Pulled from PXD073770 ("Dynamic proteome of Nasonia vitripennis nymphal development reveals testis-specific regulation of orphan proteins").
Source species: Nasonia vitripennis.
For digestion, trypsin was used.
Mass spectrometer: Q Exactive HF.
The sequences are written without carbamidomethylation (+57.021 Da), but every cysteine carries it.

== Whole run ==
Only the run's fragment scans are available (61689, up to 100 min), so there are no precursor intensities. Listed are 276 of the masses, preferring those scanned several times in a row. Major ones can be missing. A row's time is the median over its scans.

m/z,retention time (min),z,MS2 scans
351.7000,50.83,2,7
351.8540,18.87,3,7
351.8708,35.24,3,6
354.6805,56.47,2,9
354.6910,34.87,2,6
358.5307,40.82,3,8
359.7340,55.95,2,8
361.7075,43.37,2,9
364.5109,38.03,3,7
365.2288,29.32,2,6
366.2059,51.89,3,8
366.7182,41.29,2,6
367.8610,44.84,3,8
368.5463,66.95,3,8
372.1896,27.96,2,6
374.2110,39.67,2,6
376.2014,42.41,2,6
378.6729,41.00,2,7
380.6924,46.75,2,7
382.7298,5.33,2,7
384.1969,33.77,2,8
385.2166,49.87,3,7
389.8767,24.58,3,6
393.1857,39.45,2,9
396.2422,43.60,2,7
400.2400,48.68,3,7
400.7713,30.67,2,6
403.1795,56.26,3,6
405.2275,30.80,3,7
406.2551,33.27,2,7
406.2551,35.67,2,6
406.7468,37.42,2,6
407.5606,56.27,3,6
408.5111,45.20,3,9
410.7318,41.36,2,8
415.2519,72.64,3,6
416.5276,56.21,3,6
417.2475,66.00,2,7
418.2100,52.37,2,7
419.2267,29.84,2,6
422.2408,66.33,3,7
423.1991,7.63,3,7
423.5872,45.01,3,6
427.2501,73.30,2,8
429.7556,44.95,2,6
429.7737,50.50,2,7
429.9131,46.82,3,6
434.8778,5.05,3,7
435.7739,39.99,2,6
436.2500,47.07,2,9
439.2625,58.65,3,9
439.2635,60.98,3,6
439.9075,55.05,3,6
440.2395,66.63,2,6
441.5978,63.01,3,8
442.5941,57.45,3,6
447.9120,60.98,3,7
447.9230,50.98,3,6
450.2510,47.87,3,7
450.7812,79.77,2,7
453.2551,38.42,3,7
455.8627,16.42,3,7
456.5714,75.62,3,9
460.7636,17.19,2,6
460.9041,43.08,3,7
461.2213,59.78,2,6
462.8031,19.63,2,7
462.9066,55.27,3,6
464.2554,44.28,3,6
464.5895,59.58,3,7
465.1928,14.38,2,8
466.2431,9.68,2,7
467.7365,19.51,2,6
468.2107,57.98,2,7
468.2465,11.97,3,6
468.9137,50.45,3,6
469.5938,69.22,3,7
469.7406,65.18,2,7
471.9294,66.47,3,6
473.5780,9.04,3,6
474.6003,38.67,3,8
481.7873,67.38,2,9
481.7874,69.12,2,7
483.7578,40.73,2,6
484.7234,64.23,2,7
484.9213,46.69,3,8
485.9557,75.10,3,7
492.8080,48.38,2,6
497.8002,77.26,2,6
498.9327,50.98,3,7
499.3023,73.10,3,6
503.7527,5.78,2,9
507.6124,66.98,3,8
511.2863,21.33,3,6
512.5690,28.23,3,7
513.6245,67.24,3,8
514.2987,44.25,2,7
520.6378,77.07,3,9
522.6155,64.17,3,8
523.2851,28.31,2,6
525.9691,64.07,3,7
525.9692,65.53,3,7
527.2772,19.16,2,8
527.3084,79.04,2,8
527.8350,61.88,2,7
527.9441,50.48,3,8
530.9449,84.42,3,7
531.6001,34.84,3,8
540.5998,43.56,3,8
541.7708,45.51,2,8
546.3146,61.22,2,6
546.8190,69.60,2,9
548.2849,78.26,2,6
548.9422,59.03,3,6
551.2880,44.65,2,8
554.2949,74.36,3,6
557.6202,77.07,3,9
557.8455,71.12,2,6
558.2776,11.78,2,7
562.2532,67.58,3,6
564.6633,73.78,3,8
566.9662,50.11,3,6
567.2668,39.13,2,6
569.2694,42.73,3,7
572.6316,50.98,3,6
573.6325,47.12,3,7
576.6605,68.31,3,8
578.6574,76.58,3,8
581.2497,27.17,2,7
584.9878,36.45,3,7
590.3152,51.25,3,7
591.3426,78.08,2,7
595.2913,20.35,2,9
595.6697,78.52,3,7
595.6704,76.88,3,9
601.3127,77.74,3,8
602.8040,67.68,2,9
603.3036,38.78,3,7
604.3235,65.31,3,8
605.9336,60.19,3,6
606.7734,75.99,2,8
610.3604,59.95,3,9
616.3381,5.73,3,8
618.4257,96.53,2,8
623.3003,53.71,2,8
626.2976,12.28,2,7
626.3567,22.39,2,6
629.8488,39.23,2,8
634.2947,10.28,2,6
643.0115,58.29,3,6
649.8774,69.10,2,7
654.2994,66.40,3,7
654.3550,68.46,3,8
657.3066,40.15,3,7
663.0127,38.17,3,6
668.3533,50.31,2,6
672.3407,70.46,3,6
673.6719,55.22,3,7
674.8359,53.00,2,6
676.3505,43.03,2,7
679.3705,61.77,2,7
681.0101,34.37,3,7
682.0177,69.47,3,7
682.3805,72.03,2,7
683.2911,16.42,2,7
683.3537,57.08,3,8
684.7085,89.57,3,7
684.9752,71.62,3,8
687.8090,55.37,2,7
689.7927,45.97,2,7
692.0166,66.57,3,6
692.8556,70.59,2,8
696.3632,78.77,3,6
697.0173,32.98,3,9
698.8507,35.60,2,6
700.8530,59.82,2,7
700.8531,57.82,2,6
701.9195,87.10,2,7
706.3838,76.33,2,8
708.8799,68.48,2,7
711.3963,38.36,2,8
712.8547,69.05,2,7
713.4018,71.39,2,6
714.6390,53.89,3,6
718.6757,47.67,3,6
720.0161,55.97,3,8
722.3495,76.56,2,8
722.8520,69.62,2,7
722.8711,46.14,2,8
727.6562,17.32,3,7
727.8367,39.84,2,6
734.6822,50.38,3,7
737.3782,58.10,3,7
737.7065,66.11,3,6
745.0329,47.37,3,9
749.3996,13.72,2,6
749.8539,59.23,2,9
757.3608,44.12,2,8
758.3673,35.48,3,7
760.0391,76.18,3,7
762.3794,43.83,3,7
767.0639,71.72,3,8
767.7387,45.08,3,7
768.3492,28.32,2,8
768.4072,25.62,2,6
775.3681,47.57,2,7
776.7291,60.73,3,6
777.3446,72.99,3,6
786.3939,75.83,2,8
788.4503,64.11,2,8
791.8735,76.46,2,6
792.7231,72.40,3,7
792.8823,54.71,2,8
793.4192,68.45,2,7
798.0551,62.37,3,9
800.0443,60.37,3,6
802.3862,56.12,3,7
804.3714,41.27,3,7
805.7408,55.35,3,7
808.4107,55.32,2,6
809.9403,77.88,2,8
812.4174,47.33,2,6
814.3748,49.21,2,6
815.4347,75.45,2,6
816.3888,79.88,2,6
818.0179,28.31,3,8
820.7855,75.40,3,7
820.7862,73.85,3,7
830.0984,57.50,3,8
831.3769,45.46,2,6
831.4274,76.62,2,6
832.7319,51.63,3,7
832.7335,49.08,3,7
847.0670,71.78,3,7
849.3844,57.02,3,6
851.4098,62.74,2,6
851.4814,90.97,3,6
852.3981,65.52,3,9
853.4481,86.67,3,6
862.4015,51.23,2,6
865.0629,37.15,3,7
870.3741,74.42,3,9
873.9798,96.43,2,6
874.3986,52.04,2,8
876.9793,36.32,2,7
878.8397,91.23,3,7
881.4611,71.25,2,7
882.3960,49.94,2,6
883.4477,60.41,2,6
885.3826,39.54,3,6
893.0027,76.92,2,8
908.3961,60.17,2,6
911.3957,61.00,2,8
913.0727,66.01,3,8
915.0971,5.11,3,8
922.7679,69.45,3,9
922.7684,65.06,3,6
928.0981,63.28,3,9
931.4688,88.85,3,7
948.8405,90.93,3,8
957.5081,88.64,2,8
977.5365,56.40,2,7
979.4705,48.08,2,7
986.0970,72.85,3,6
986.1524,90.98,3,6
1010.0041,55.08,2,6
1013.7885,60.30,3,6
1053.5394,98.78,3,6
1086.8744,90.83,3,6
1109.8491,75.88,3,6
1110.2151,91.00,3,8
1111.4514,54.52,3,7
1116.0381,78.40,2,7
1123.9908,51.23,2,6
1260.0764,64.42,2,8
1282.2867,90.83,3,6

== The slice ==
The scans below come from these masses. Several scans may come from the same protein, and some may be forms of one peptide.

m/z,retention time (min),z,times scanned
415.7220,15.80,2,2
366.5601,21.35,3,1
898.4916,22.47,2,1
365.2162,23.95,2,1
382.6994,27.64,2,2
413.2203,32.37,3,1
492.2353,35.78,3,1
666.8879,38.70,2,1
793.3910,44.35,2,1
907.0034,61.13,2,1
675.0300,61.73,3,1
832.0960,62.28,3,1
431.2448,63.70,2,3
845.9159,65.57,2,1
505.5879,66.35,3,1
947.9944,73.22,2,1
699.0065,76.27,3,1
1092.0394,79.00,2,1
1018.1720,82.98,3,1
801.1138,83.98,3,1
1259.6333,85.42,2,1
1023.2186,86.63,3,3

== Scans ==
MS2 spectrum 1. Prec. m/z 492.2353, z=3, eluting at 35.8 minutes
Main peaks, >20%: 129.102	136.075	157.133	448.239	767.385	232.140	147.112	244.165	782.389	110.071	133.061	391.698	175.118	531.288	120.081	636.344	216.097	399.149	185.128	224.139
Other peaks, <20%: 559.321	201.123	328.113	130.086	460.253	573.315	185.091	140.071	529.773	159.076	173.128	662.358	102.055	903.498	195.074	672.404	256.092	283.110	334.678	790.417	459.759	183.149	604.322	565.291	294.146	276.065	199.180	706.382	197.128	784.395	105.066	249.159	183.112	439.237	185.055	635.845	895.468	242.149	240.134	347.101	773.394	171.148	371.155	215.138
Putative peptide: ETDAYLGGHAIDGR
ID confidence: 99%
From: Fatty acid synthase (100121447, A0A7M7GC03)
Ions assigned: 175.118 = y1+; 232.140 = y2+; 460.253 = y4+; 531.288 = y5+; 334.678 = y6++; 782.389 = y8+; 391.698 = y8++; 895.468 = y9+; 448.239 = y9++; 529.773 = y10++; 565.291 = y11++; 439.237 = y9-H2O++; 328.113 = b3-H2O+; 399.149 = b4-H2O+; 102.055 = a1+; 110.071 = H immonium; 136.075 = Y immonium

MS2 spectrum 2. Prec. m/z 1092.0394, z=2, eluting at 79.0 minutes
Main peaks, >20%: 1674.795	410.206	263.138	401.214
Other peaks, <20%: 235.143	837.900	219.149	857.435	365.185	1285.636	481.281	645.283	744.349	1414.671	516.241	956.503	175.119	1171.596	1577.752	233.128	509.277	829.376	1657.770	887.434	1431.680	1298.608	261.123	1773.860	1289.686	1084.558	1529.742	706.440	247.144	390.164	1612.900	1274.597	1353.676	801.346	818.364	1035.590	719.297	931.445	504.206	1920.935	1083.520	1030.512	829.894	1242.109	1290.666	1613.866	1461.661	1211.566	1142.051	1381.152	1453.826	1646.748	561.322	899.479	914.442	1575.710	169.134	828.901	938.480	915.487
Putative peptide: YVFVPYENSQVLVEDPER
ID confidence: 99%
From: Fatty acid synthase (100121447, A0A7M7GC03)
Ions assigned: 175.119 = y1+; 401.214 = y3+; 516.241 = y4+; 645.283 = y5+; 744.349 = y6+; 857.435 = y7+; 956.503 = y8+; 1084.558 = y9+; 1171.596 = y10+; 1285.636 = y11+; 1414.671 = y12+; 1577.752 = y13+; 1674.795 = y14+; 837.900 = y14++; 1773.860 = y15+; 887.434 = y15++; 1920.935 = y16+; 263.138 = b2+; 410.206 = b3+; 509.277 = b4+; 1657.770 = y14-NH3+; 828.901 = y14-H2O++; 235.143 = a2+; 481.281 = a4+; 1083.520 = precursor-NH3++; 219.149 = int. VF-CO; 233.128 = int. PY-CO; 247.144 = int. VF; 261.123 = int. PY; 390.164 = int. PYE; 504.206 = int. PYEN; 719.297 = int. PYENSQ

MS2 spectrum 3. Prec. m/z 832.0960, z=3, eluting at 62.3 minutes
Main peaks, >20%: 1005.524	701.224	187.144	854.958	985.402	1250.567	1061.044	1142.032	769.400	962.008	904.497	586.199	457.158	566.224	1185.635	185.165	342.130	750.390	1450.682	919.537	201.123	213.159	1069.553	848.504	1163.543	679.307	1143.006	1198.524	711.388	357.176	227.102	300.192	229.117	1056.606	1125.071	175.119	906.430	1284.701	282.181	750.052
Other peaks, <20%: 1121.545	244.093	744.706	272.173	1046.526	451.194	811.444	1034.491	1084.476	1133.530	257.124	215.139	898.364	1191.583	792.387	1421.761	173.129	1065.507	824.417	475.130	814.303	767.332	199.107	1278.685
Putative peptide: LDQQSDVSSLHVEHAYINALVR
ID confidence: 99%
From: Fatty acid synthase (100121447, A0A7M7GC03)
Ions assigned: 175.119 = y1+; 848.504 = y7+; 919.537 = y8+; 1056.606 = y9+; 1185.635 = y10+; 1284.701 = y11+; 1421.761 = y12+; 711.388 = y12++; 811.444 = y14++; 854.958 = y15++; 904.497 = y16++; 962.008 = y17++; 1005.524 = y18++; 1069.553 = y19++; 229.117 = b2+; 357.176 = b3+; 1061.044 = y19-NH3++; 1125.071 = y20-NH3++; 201.123 = a2+
Further peaks fit a co-eluting peptide: LVSLSEQNLIDCSGK/2 at m/z 831.92, with 213.159 = b2+; 300.192 = b3+; 451.194 = y4+; 566.224 = y5+; 679.307 = y6+; 792.387 = y7+; 906.430 = y8+; 1034.491 = y9+; 1163.543 = y10+; 1250.567 = y11+; 1450.682 = y13+

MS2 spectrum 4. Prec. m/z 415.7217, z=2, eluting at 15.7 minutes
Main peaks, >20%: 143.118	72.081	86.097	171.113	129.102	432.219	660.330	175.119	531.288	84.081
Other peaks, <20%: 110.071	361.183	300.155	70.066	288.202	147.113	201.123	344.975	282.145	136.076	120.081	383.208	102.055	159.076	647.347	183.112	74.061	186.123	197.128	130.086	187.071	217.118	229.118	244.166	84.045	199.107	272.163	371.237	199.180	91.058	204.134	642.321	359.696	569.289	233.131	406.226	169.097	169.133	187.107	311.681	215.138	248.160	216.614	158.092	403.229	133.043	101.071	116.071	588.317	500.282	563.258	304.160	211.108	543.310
Putative peptide: AVEVAGER
ID confidence: 99%
From: Fatty acid synthase (100121447, A0A7M7GC03)
Ions assigned: 175.119 = y1+; 304.160 = y2+; 361.183 = y3+; 432.219 = y4+; 216.614 = y4++; 531.288 = y5+; 660.330 = y6+; 171.113 = b2+; 300.155 = b3+; 158.092 = y1-NH3+; 642.321 = y6-H2O+; 282.145 = b3-H2O+; 143.118 = a2+; 272.163 = a3+; 159.076 = int. GE-CO; 187.071 = int. GE; 201.123 = int. VE-CO; 211.108 = int. VE-H2O; 229.118 = int. VE; 72.081 = V immonium; 84.045 = E-H2O immonium; 102.055 = E immonium

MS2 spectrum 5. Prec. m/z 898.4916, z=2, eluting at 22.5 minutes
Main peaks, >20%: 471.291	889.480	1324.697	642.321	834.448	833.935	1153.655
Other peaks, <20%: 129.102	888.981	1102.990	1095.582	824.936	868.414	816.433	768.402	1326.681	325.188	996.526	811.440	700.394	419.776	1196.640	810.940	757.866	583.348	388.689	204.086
Putative peptide: IRNEEPEKVTQPNLK isolated at M+1
ID confidence: 99%
From: Fatty acid synthase (100121447, A0A7M7GC03)
Ions assigned: 471.291 = y4+; 700.394 = y6+; 1153.655 = y10+; 642.321 = b5+; 868.414 = b7+; 996.526 = b8+; 1095.582 = b9+; 1196.640 = b10+; 1324.697 = b11+; 768.402 = b13++; 824.936 = b14++; 129.102 = y1-H2O+; 816.433 = b14-NH3++; 888.981 = precursor-H2O++; 889.480 = precursor-NH3++; 325.188 = int. PNL

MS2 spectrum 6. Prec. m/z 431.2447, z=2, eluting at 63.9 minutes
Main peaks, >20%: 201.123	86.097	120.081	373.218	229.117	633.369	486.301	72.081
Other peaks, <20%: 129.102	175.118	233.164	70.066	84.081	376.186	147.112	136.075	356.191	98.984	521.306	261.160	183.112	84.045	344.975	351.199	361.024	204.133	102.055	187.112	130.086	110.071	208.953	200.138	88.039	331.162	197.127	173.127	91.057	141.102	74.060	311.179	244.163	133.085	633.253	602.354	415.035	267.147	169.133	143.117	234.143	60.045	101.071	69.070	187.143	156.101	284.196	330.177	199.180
Putative peptide: DLFLPTR
ID confidence: 95%
From: Fatty acid synthase (100121447, A0A7M7GC03)
Ions assigned: 175.118 = y1+; 373.218 = y3+; 486.301 = y4+; 633.369 = y5+; 229.117 = b2+; 376.186 = b3+; 356.191 = y3-NH3+; 88.039 = a1+; 201.123 = a2+; 233.164 = int. LF-CO; 261.160 = int. LF; 70.066 = P immonium; 74.060 = T immonium; 86.097 = L/I immonium; 120.081 = F immonium

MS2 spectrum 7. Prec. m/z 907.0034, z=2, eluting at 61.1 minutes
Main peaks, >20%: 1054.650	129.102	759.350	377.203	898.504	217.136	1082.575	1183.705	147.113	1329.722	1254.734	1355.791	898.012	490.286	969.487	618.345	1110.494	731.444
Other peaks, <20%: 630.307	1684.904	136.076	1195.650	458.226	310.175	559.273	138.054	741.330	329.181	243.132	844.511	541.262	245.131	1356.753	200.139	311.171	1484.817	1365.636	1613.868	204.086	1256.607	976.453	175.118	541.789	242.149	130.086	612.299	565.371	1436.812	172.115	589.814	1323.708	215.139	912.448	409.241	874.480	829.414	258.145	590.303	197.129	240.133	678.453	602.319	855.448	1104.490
Putative peptide: KAEETAEPIIIQITEK
ID confidence: 99%
From: Fatty acid synthase (100121447, A0A7M7GC03)
Ions assigned: 147.113 = y1+; 377.203 = y3+; 490.286 = y4+; 618.345 = y5+; 844.511 = y7+; 1054.650 = y9+; 1183.705 = y10+; 1254.734 = y11+; 1355.791 = y12+; 1484.817 = y13+; 1613.868 = y14+; 1684.904 = y15+; 200.139 = b2+; 329.181 = b3+; 458.226 = b4+; 559.273 = b5+; 630.307 = b6+; 759.350 = b7+; 969.487 = b9+; 1082.575 = b10+; 541.789 = b10++; 1195.650 = b11+; 1323.708 = b12+; 1436.812 = b13+; 129.102 = y1-H2O+; 130.086 = y1-NH3+; 258.145 = y2-H2O+; 311.171 = b3-H2O+; 541.262 = b5-H2O+; 612.299 = b6-H2O+; 741.330 = b7-H2O+; 589.814 = b11-NH3++; 197.129 = int. IT-H2O; 215.139 = int. IT; 242.149 = int. IQ; 565.371 = int. PIIIQ; 678.453 = int. PIIIQI

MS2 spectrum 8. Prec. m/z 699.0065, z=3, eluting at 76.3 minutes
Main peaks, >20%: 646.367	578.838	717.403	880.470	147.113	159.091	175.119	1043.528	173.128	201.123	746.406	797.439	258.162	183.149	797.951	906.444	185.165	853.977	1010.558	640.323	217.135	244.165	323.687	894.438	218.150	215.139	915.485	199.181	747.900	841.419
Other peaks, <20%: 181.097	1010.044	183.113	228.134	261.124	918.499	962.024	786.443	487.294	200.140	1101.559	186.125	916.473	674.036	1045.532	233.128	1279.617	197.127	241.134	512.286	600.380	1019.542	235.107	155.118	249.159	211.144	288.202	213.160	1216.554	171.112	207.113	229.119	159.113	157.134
Putative peptide: FPGKEFCSVYYAPLNFR
ID confidence: 90%
From: Fatty acid synthase (100121447, A0A7M7GC03)
Ions assigned: 175.119 = y1+; 646.367 = y5+; 323.687 = y5++; 717.403 = y6+; 880.470 = y7+; 1043.528 = y8+; 207.113 = b4-NH3++; 217.135 = a2+

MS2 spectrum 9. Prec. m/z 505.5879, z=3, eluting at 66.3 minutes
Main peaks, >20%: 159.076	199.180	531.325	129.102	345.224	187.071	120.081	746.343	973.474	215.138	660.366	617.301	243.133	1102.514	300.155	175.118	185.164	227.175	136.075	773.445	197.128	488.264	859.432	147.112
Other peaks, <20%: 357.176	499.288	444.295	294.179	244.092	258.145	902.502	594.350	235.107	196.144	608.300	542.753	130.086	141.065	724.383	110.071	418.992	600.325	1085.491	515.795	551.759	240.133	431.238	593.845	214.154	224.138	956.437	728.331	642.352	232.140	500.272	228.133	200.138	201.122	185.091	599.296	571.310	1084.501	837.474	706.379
Putative peptide: DALIENLEEGHFK
ID confidence: 99%
From: Fatty acid synthase (100121447, A0A7M7GC03)
Ions assigned: 147.112 = y1+; 294.179 = y2+; 431.238 = y3+; 488.264 = y4+; 617.301 = y5+; 746.343 = y6+; 859.432 = y7+; 973.474 = y8+; 1102.514 = y9+; 551.759 = y9++; 608.300 = y10++; 187.071 = b2+; 300.155 = b3+; 1084.501 = b10+; 129.102 = y1-H2O+; 130.086 = y1-NH3+; 599.296 = y5-H2O+; 728.331 = y6-H2O+; 956.437 = y8-NH3+; 1085.491 = y9-NH3+; 542.753 = y9-H2O++; 159.076 = a2+; 199.180 = int. LI-CO; 200.138 = int. NL-CO; 215.138 = int. IE-CO; 227.175 = int. LI; 228.133 = int. NL; 243.133 = int. IE; 244.092 = int. EN; 357.176 = int. IEN; 110.071 = H immonium; 120.081 = F immonium
Further peaks fit a co-eluting peptide: QLLEKELESVGIR/3 at m/z 505.29, with 175.118 = y1+; 345.224 = y3+; 444.295 = y4+; 531.325 = y5+; 660.366 = y6+; 773.445 = y7+

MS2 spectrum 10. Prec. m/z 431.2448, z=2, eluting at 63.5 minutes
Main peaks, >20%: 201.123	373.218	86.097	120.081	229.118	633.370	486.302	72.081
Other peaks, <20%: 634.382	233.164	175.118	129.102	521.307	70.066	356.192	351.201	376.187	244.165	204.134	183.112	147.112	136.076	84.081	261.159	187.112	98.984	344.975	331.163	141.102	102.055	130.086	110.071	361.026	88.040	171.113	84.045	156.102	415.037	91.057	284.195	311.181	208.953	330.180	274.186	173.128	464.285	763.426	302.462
Same precursor as scan 6 and at about the same time. Recurring here: scan 6's b2+, b3+, y1+, y3+, y4+ and y5+.
Putative peptide: DLFLPTR
ID confidence: 95%
From: Fatty acid synthase (100121447, A0A7M7GC03)
Ions assigned: 175.118 = y1+; 373.218 = y3+; 486.302 = y4+; 633.370 = y5+; 229.118 = b2+; 376.187 = b3+; 356.192 = y3-NH3+; 88.040 = a1+; 201.123 = a2+; 233.164 = int. LF-CO; 261.159 = int. LF; 70.066 = P immonium; 86.097 = L/I immonium; 120.081 = F immonium

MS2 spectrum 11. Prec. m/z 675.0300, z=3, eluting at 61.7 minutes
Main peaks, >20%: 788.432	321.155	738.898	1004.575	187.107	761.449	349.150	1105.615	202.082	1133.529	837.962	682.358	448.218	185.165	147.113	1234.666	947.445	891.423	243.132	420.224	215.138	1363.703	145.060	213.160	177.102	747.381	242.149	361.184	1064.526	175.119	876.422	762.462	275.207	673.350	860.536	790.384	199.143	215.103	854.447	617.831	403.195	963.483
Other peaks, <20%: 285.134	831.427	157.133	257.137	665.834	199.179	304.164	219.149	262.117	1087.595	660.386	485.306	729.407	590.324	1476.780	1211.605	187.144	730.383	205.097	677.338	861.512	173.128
Putative peptide: SGGFVVLEETGSVTSNAIKK
ID confidence: 99%
From: Fatty acid synthase (100121447, A0A7M7GC03)
Ions assigned: 147.113 = y1+; 275.207 = y2+; 761.449 = y7+; 1004.575 = y10+; 1105.615 = y11+; 1234.666 = y12+; 617.831 = y12++; 1363.703 = y13+; 682.358 = y13++; 1476.780 = y14+; 738.898 = y14++; 788.432 = y15++; 837.962 = y16++; 145.060 = b2+; 202.082 = b3+; 349.150 = b4+; 448.218 = b5+; 1087.595 = y11-H2O+; 673.350 = y13-H2O++; 730.383 = y14-NH3++; 321.155 = a4+; 420.224 = a5+; 177.102 = int. GF-CO; 185.165 = int. VL-CO; 187.107 = int. SV; 199.143 = int. VV; 205.097 = int. GF; 213.160 = int. VL; 215.138 = int. LE-CO; 243.132 = int. LE; 262.117 = int. GGF; 304.164 = int. GFV; 361.184 = int. GGFV

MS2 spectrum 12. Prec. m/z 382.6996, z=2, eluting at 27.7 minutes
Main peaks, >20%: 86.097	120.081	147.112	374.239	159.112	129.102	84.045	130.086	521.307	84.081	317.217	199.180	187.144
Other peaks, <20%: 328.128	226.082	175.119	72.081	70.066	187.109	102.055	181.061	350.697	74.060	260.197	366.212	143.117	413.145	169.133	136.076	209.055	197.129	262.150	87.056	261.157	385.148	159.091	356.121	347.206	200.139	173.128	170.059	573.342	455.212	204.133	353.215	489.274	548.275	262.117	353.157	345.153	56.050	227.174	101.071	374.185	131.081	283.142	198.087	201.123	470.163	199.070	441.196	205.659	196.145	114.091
Putative peptide: ENFGGIK
ID confidence: 99%
From: Fatty acid synthase (100121447, A0A7M7GC03)
Ions assigned: 147.112 = y1+; 260.197 = y2+; 317.217 = y3+; 374.239 = y4+; 521.307 = y5+; 261.157 = y5++; 129.102 = y1-H2O+; 130.086 = y1-NH3+; 226.082 = b2-H2O+; 102.055 = a1+; 374.185 = precursor-NH3++; 262.117 = int. NF; 84.045 = E-H2O immonium; 84.081 = K-NH3 immonium; 86.097 = L/I immonium; 87.056 = N immonium; 120.081 = F immonium

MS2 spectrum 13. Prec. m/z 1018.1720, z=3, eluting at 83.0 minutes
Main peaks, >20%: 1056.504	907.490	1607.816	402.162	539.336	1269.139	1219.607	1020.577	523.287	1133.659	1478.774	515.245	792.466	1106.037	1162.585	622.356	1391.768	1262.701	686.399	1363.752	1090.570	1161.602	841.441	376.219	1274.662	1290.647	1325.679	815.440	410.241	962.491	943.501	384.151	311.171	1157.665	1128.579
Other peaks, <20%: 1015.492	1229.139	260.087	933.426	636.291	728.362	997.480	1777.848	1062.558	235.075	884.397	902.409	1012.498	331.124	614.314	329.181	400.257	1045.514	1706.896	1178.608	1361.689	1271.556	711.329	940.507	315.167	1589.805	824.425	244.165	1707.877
Putative peptide: M(ox)SSCLTTMDTFLQQPHPVLASMVLAEK isolated at M+1
ID confidence: 60%
From: Fatty acid synthase (100121447, A0A7M7GC03), if the peptide is right
Ions assigned: 1157.665 = y11+; 1391.768 = y13+; 1062.558 = y19++; 1178.608 = y21++; 1229.139 = y22++; 235.075 = b2+; 329.181 = y3-H2O+; 815.440 = y15-H2O++

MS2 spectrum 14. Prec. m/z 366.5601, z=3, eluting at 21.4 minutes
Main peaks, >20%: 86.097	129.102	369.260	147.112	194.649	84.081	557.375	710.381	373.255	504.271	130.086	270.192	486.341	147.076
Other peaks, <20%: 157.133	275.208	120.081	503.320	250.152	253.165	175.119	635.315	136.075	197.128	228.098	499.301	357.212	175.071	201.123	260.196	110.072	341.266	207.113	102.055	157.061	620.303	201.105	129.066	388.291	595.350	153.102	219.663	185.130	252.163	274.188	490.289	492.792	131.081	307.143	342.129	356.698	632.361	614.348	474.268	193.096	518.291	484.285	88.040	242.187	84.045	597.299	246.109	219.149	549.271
Putative peptide: IRVPEDIKK
ID confidence: 99%
From: Fatty acid synthase (100121447, A0A7M7GC03)
Ions assigned: 147.112 = y1+; 275.208 = y2+; 388.291 = y3+; 194.649 = y3++; 503.320 = y4+; 252.163 = y4++; 632.361 = y5+; 492.792 = y8++; 270.192 = b2+; 369.260 = b3+; 595.350 = b5+; 710.381 = b6+; 129.102 = y1-H2O+; 130.086 = y1-NH3+; 614.348 = y5-H2O+; 356.698 = y6-NH3++; 484.285 = y8-NH3++; 253.165 = b2-NH3+; 341.266 = a3+; 197.128 = int. VP; 242.187 = int. IK; 342.129 = int. PED; 357.212 = int. DIK; 84.045 = E-H2O immonium; 84.081 = K-NH3 immonium; 86.097 = L/I immonium; 88.040 = D immonium; 102.055 = E immonium

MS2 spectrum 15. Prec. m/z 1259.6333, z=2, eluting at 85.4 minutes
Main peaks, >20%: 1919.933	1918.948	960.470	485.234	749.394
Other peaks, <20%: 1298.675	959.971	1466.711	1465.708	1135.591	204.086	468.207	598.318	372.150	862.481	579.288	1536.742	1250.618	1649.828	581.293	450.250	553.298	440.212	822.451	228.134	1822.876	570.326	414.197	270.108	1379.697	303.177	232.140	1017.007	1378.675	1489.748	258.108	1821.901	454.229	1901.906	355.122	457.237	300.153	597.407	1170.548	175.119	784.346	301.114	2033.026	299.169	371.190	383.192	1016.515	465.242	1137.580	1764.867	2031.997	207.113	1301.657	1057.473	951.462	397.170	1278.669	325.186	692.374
Putative peptide: LNADALPGDLASQDCILGLEFAGR isolated at M+2
ID confidence: 99%
From: Fatty acid synthase (100121447, A0A7M7GC03)
Ions assigned: 175.119 = y1+; 232.140 = y2+; 303.177 = y3+; 450.250 = y4+; 579.288 = y5+; 692.374 = y6+; 749.394 = y7+; 862.481 = y8+; 1135.591 = y10+; 1250.618 = y11+; 1378.675 = y12+; 1465.708 = y13+; 1536.742 = y14+; 1649.828 = y15+; 1764.867 = y16+; 1918.948 = y18+; 959.971 = y18++; 2031.997 = y19+; 1016.515 = y19++; 228.134 = b2+; 299.169 = b3+; 414.197 = b4+; 485.234 = b5+; 598.318 = b6+; 1901.906 = y18-NH3+; 951.462 = y18-NH3++; 397.170 = b4-NH3+; 468.207 = b5-NH3+; 581.293 = b6-NH3+; 1919.933 = b19-H2O+; 457.237 = a5+; 570.326 = a6+; 258.108 = int. ADA; 270.108 = int. PGD; 300.153 = int. DAL; 301.114 = int. NAD; 371.190 = int. ADAL; 372.150 = int. NADA; 383.192 = int. LPGD; 454.229 = int. PGDLA; 960.470 = y18++ isotope; 1017.007 = y19++ isotope; 1466.711 = y13+ isotope

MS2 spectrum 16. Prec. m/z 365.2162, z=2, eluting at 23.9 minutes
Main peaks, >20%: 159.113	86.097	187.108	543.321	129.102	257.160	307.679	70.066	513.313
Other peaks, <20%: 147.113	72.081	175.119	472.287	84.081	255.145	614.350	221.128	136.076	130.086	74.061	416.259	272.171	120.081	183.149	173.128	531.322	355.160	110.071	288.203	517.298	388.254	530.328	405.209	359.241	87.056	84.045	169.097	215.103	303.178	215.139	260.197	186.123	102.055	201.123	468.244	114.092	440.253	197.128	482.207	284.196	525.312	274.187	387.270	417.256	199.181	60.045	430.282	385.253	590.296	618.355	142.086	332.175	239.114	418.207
Putative peptide: SVASIPR
ID confidence: 99%
From: Fatty acid synthase (100121447, A0A7M7GC03)
Ions assigned: 175.119 = y1+; 272.171 = y2+; 385.253 = y3+; 472.287 = y4+; 543.321 = y5+; 187.108 = b2+; 255.145 = y2-NH3+; 525.312 = y5-H2O+; 169.097 = b2-H2O+; 440.253 = b5-H2O+; 60.045 = a1+; 159.113 = a2+; 173.128 = int. SI-CO; 201.123 = int. SI; 70.066 = P immonium; 72.081 = V immonium; 86.097 = L/I immonium
Further peaks fit a co-eluting peptide: LPEGAIK/2 at m/z 364.22, with 147.113 = y1+; 260.197 = y2+; 388.254 = y4+; 468.244 = b5+; 517.298 = y5+; 614.350 = y6+

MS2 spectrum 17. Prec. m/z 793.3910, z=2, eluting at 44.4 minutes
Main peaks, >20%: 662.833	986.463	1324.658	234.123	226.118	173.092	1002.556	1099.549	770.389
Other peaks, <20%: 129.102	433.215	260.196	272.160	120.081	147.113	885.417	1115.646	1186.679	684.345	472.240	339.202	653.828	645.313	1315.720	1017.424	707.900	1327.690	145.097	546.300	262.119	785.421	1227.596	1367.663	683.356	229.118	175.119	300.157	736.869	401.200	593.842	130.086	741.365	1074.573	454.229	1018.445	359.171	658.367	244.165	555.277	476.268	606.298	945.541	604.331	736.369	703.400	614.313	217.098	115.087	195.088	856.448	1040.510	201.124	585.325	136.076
Putative peptide: NFPQLTDSHIGNSR
ID confidence: 99%
From: Fatty acid synthase (100121447, A0A7M7GC03)
Ions assigned: 175.119 = y1+; 433.215 = y4+; 546.300 = y5+; 683.356 = y6+; 770.389 = y7+; 885.417 = y8+; 986.463 = y9+; 1099.549 = y10+; 1227.596 = y11+; 614.313 = y11++; 1324.658 = y12+; 662.833 = y12++; 736.369 = y13++; 262.119 = b2+; 359.171 = b3+; 653.828 = y12-H2O++; 234.123 = a2+; 226.118 = int. PQ; 339.202 = int. PQL; 555.277 = int. PQLTD; 120.081 = F immonium; 736.869 = y13++ isotope

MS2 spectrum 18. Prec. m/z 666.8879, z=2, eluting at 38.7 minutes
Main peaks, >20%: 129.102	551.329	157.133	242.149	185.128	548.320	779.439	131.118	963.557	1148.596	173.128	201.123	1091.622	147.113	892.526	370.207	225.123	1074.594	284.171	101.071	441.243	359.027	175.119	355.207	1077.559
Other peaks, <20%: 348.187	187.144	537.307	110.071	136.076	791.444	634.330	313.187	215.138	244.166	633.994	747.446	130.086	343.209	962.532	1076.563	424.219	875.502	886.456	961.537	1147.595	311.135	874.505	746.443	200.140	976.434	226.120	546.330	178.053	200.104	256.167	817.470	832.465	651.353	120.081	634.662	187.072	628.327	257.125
Putative peptide: LQQAIIDPVAHK
ID confidence: 99%
From: Fatty acid synthase (100121447, A0A7M7GC03)
Ions assigned: 147.113 = y1+; 284.171 = y2+; 355.207 = y3+; 551.329 = y5+; 779.439 = y7+; 892.526 = y8+; 963.557 = y9+; 1091.622 = y10+; 242.149 = b2+; 370.207 = b3+; 441.243 = b4+; 129.102 = y1-H2O+; 130.086 = y1-NH3+; 874.505 = y8-H2O+; 875.502 = y8-NH3+; 1074.594 = y10-NH3+; 225.123 = b2-NH3+; 424.219 = b4-NH3+; 537.307 = b5-NH3+; 961.537 = b9-NH3+; 313.187 = int. QAI; 101.071 = Q immonium; 110.071 = H immonium; 962.532 = b9-NH3+ isotope
Further peaks fit a co-eluting peptide: AIADSGATVVVSGGK/2 at m/z 666.36, with 185.128 = b2+; 256.167 = b3+; 348.187 = y4+; 746.443 = y8+; 1076.563 = y12+; 1147.595 = y13+

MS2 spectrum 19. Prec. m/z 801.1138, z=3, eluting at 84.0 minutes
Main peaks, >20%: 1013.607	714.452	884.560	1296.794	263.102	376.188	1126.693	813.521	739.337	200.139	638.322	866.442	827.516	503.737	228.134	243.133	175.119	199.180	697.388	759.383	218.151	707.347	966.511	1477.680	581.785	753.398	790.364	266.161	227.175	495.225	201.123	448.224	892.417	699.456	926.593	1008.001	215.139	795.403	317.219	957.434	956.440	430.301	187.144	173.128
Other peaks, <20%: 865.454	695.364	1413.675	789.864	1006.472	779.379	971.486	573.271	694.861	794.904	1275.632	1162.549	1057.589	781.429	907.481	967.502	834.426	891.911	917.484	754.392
Putative peptide: HKPTDGQNQVGLLEAVGNILGIK
ID confidence: 99%
From: Fatty acid synthase (100121447, A0A7M7GC03)
Ions assigned: 317.219 = y3+; 430.301 = y4+; 714.452 = y7+; 813.521 = y8+; 884.560 = y9+; 1013.607 = y10+; 1126.693 = y11+; 1296.794 = y13+; 266.161 = b2+; 1006.472 = b9+; 503.737 = b9++; 1162.549 = b11+; 581.785 = b11++; 1275.632 = b12+; 638.322 = b12++; 694.861 = b13++; 759.383 = b14++; 794.904 = b15++; 495.225 = b9-NH3++; 573.271 = b11-NH3++; 199.180 = int. LL-CO; 200.139 = int. QV-CO; 215.139 = int. LE-CO; 227.175 = int. LL; 228.134 = int. QV; 243.133 = int. LE; 695.364 = b13++ isotope; 795.403 = b15++ isotope

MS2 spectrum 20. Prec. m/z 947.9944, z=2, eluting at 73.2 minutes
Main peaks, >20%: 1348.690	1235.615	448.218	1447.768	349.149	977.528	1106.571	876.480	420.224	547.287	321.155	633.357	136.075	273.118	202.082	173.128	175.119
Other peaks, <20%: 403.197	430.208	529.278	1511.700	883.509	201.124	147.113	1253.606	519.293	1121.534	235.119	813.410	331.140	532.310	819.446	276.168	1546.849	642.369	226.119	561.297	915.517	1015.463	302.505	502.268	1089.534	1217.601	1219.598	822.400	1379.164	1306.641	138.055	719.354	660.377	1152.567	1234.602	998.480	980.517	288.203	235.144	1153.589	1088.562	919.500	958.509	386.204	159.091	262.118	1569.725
Relative to scan 11, this peptide measures about 128.09 Da lighter. Recurring here: scan 11's b3+, b4+, b5+ and y1+. Moved by the same mass: scan 11's y7+ to 633.357 (y6+ here), y10+ to 876.480 (y9+ here), y11+ to 977.528 (y10+ here), y12+ to 1106.571 (y11+ here), y13+ to 1235.615 (y12+ here).
Putative peptide: SGGFVVLEETGSVTSNAIK
ID confidence: 99%
From: Fatty acid synthase (100121447, A0A7M7GC03)
Ions assigned: 147.113 = y1+; 532.310 = y5+; 633.357 = y6+; 876.480 = y9+; 977.528 = y10+; 1106.571 = y11+; 1235.615 = y12+; 1348.690 = y13+; 1447.768 = y14+; 1546.849 = y15+; 202.082 = b3+; 349.149 = b4+; 448.218 = b5+; 547.287 = b6+; 660.377 = b7+; 1088.562 = y11-H2O+; 1089.534 = y11-NH3+; 1217.601 = y12-H2O+; 331.140 = b4-H2O+; 430.208 = b5-H2O+; 529.278 = b6-H2O+; 642.369 = b7-H2O+; 321.155 = a4+; 420.224 = a5+; 519.293 = a6+; 173.128 = int. VT-CO; 201.124 = int. VT; 262.118 = int. GGF; 273.118 = int. SNA; 386.204 = int. SNAI

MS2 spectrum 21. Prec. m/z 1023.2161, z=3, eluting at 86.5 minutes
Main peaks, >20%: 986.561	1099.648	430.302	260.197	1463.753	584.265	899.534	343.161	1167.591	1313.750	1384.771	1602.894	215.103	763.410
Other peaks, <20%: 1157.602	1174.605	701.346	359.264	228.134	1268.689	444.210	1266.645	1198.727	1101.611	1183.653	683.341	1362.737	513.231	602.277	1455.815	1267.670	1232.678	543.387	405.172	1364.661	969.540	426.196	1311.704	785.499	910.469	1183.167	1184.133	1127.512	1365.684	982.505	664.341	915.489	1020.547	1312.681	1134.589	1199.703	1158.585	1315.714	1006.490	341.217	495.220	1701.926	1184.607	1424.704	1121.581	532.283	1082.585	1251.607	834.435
Putative peptide: DVQTSAVGQDLHLVFAADVLSNNQIAVLK isolated at M+2
ID confidence: 99%
From: Fatty acid synthase (100121447, A0A7M7GC03)
Ions assigned: 260.197 = y2+; 359.264 = y3+; 430.302 = y4+; 543.387 = y5+; 785.499 = y7+; 899.534 = y8+; 986.561 = y9+; 1099.648 = y10+; 1198.727 = y11+; 1313.750 = y12+; 1384.771 = y13+; 1455.815 = y14+; 1602.894 = y15+; 1701.926 = y16+; 1183.167 = y22++; 1232.678 = y23++; 1311.704 = y25++; 215.103 = b2+; 343.161 = b3+; 444.210 = b4+; 602.277 = b6+; 701.346 = b7+; 1251.607 = b12+; 1364.661 = b13+; 1463.753 = b14+; 969.540 = y9-NH3+; 426.196 = b4-H2O+; 513.231 = b5-H2O+; 584.265 = b6-H2O+; 683.341 = b7-H2O+; 228.134 = int. VQ

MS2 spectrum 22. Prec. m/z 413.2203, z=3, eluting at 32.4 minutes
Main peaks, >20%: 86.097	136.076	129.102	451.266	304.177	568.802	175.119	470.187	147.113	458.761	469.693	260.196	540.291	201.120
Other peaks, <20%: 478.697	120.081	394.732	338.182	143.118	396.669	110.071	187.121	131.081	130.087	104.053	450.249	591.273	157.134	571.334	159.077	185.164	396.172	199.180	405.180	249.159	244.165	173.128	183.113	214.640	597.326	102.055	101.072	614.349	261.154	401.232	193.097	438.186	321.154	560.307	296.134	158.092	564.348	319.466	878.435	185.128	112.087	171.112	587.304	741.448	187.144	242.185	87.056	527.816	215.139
Putative peptide: TGYQALCIRR
ID confidence: 99%
From: Fatty acid synthase (100121447, A0A7M7GC03)
Ions assigned: 175.119 = y1+; 394.732 = y6++; 458.761 = y7++; 540.291 = y8++; 568.802 = y9++; 159.077 = b2+; 158.092 = y1-NH3+; 587.304 = y4-NH3+; 450.249 = y7-NH3++; 131.081 = a2+; 86.097 = L/I immonium; 101.072 = Q immonium; 112.087 = R-NH3 immonium; 136.076 = Y immonium

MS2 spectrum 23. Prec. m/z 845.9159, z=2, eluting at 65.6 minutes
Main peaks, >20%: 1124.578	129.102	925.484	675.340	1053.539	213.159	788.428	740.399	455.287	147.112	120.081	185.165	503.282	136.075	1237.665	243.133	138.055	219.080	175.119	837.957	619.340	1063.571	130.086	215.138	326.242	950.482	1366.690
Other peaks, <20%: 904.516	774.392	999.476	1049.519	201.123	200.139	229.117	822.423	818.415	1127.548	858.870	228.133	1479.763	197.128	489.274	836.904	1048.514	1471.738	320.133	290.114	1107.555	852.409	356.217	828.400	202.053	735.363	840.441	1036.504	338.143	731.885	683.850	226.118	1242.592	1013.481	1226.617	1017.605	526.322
Putative peptide: FSLTDKFYADQLDK
ID confidence: 85%
Also possible: AM(ox)ASSYLQYDNLGIK isolated at M+1, probability 5%
More than one sequence is compatible with the scan.
From: Fatty acid synthase (100121447, A0A7M7GC03)
Ions assigned for the first candidate: 147.112 = y1+; 503.282 = y4+; 852.409 = y7+; 999.476 = y8+; 1242.592 = y10+; 129.102 = y1-H2O+; 130.086 = y1-NH3+; 675.340 = b6-NH3+; 836.904 = precursor-H2O++; 120.081 = F immonium; 136.075 = Y immonium
Further peaks fit a co-eluting peptide: LVLEIAQHLGENTVR/2 at m/z 846.48, with 175.119 = y1+; 213.159 = b2+; 326.242 = b3+; 455.287 = b4+; 489.274 = y4+; 788.428 = y7+; 925.484 = y8+; 1017.605 = b9+; 1053.539 = y9+; 1124.578 = y10+; 1237.665 = y11+

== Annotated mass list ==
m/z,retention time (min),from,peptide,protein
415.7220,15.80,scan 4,AVEVAGER,Fatty acid synthase (A0A7M7GC03)
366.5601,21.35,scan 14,IRVPEDIKK,Fatty acid synthase (A0A7M7GC03)
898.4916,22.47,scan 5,IRNEEPEKVTQPNLK isolated at M+1,Fatty acid synthase (A0A7M7GC03)
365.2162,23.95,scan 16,SVASIPR,Fatty acid synthase (A0A7M7GC03)
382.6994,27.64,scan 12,ENFGGIK,Fatty acid synthase (A0A7M7GC03)
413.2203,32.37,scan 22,TGYQALCIRR,Fatty acid synthase (A0A7M7GC03)
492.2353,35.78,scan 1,ETDAYLGGHAIDGR,Fatty acid synthase (A0A7M7GC03)
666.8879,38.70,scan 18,LQQAIIDPVAHK,Fatty acid synthase (A0A7M7GC03)
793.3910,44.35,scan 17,NFPQLTDSHIGNSR,Fatty acid synthase (A0A7M7GC03)
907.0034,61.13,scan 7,KAEETAEPIIIQITEK,Fatty acid synthase (A0A7M7GC03)
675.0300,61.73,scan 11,SGGFVVLEETGSVTSNAIKK,Fatty acid synthase (A0A7M7GC03)
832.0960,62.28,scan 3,LDQQSDVSSLHVEHAYINALVR,Fatty acid synthase (A0A7M7GC03)
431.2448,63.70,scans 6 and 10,DLFLPTR,Fatty acid synthase (A0A7M7GC03)
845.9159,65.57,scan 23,FSLTDKFYADQLDK,Fatty acid synthase (A0A7M7GC03)
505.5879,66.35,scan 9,DALIENLEEGHFK,Fatty acid synthase (A0A7M7GC03)
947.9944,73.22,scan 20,SGGFVVLEETGSVTSNAIK,Fatty acid synthase (A0A7M7GC03)
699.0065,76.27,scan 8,FPGKEFCSVYYAPLNFR,Fatty acid synthase (A0A7M7GC03)
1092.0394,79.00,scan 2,YVFVPYENSQVLVEDPER,Fatty acid synthase (A0A7M7GC03)
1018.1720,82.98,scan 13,M(ox)SSCLTTMDTFLQQPHPVLASMVLAEK isolated at M+1 (uncertain),"Fatty acid synthase (A0A7M7GC03), if the peptide is right"
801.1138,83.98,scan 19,HKPTDGQNQVGLLEAVGNILGIK,Fatty acid synthase (A0A7M7GC03)
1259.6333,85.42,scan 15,LNADALPGDLASQDCILGLEFAGR isolated at M+2,Fatty acid synthase (A0A7M7GC03)
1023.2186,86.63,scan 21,DVQTSAVGQDLHLVFAADVLSNNQIAVLK isolated at M+2,Fatty acid synthase (A0A7M7GC03)

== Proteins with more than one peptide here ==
- Scans 1, 2, 3, 4, 5, 6, 7, 8, 9, 10, 11, 12, 14, 15, 16, 17, 18, 19, 20, 21, 22 and 23: 21 peptides of Fatty acid synthase (100121447, A0A7M7GC03). These scans cover residues 891-904, 979-987, 1066-1084, 1136-1153, 1168-1174, 1177-1184, 1233-1261, 1269-1288, 1309-1324, 1387-1400, 1420-1441, 1462-1478, 1487-1510, 1615-1628, 1760-1781, 1825-1834, 1880-1892 and 2018-2040 of its 2398 residues. Scan 13 may belong here too.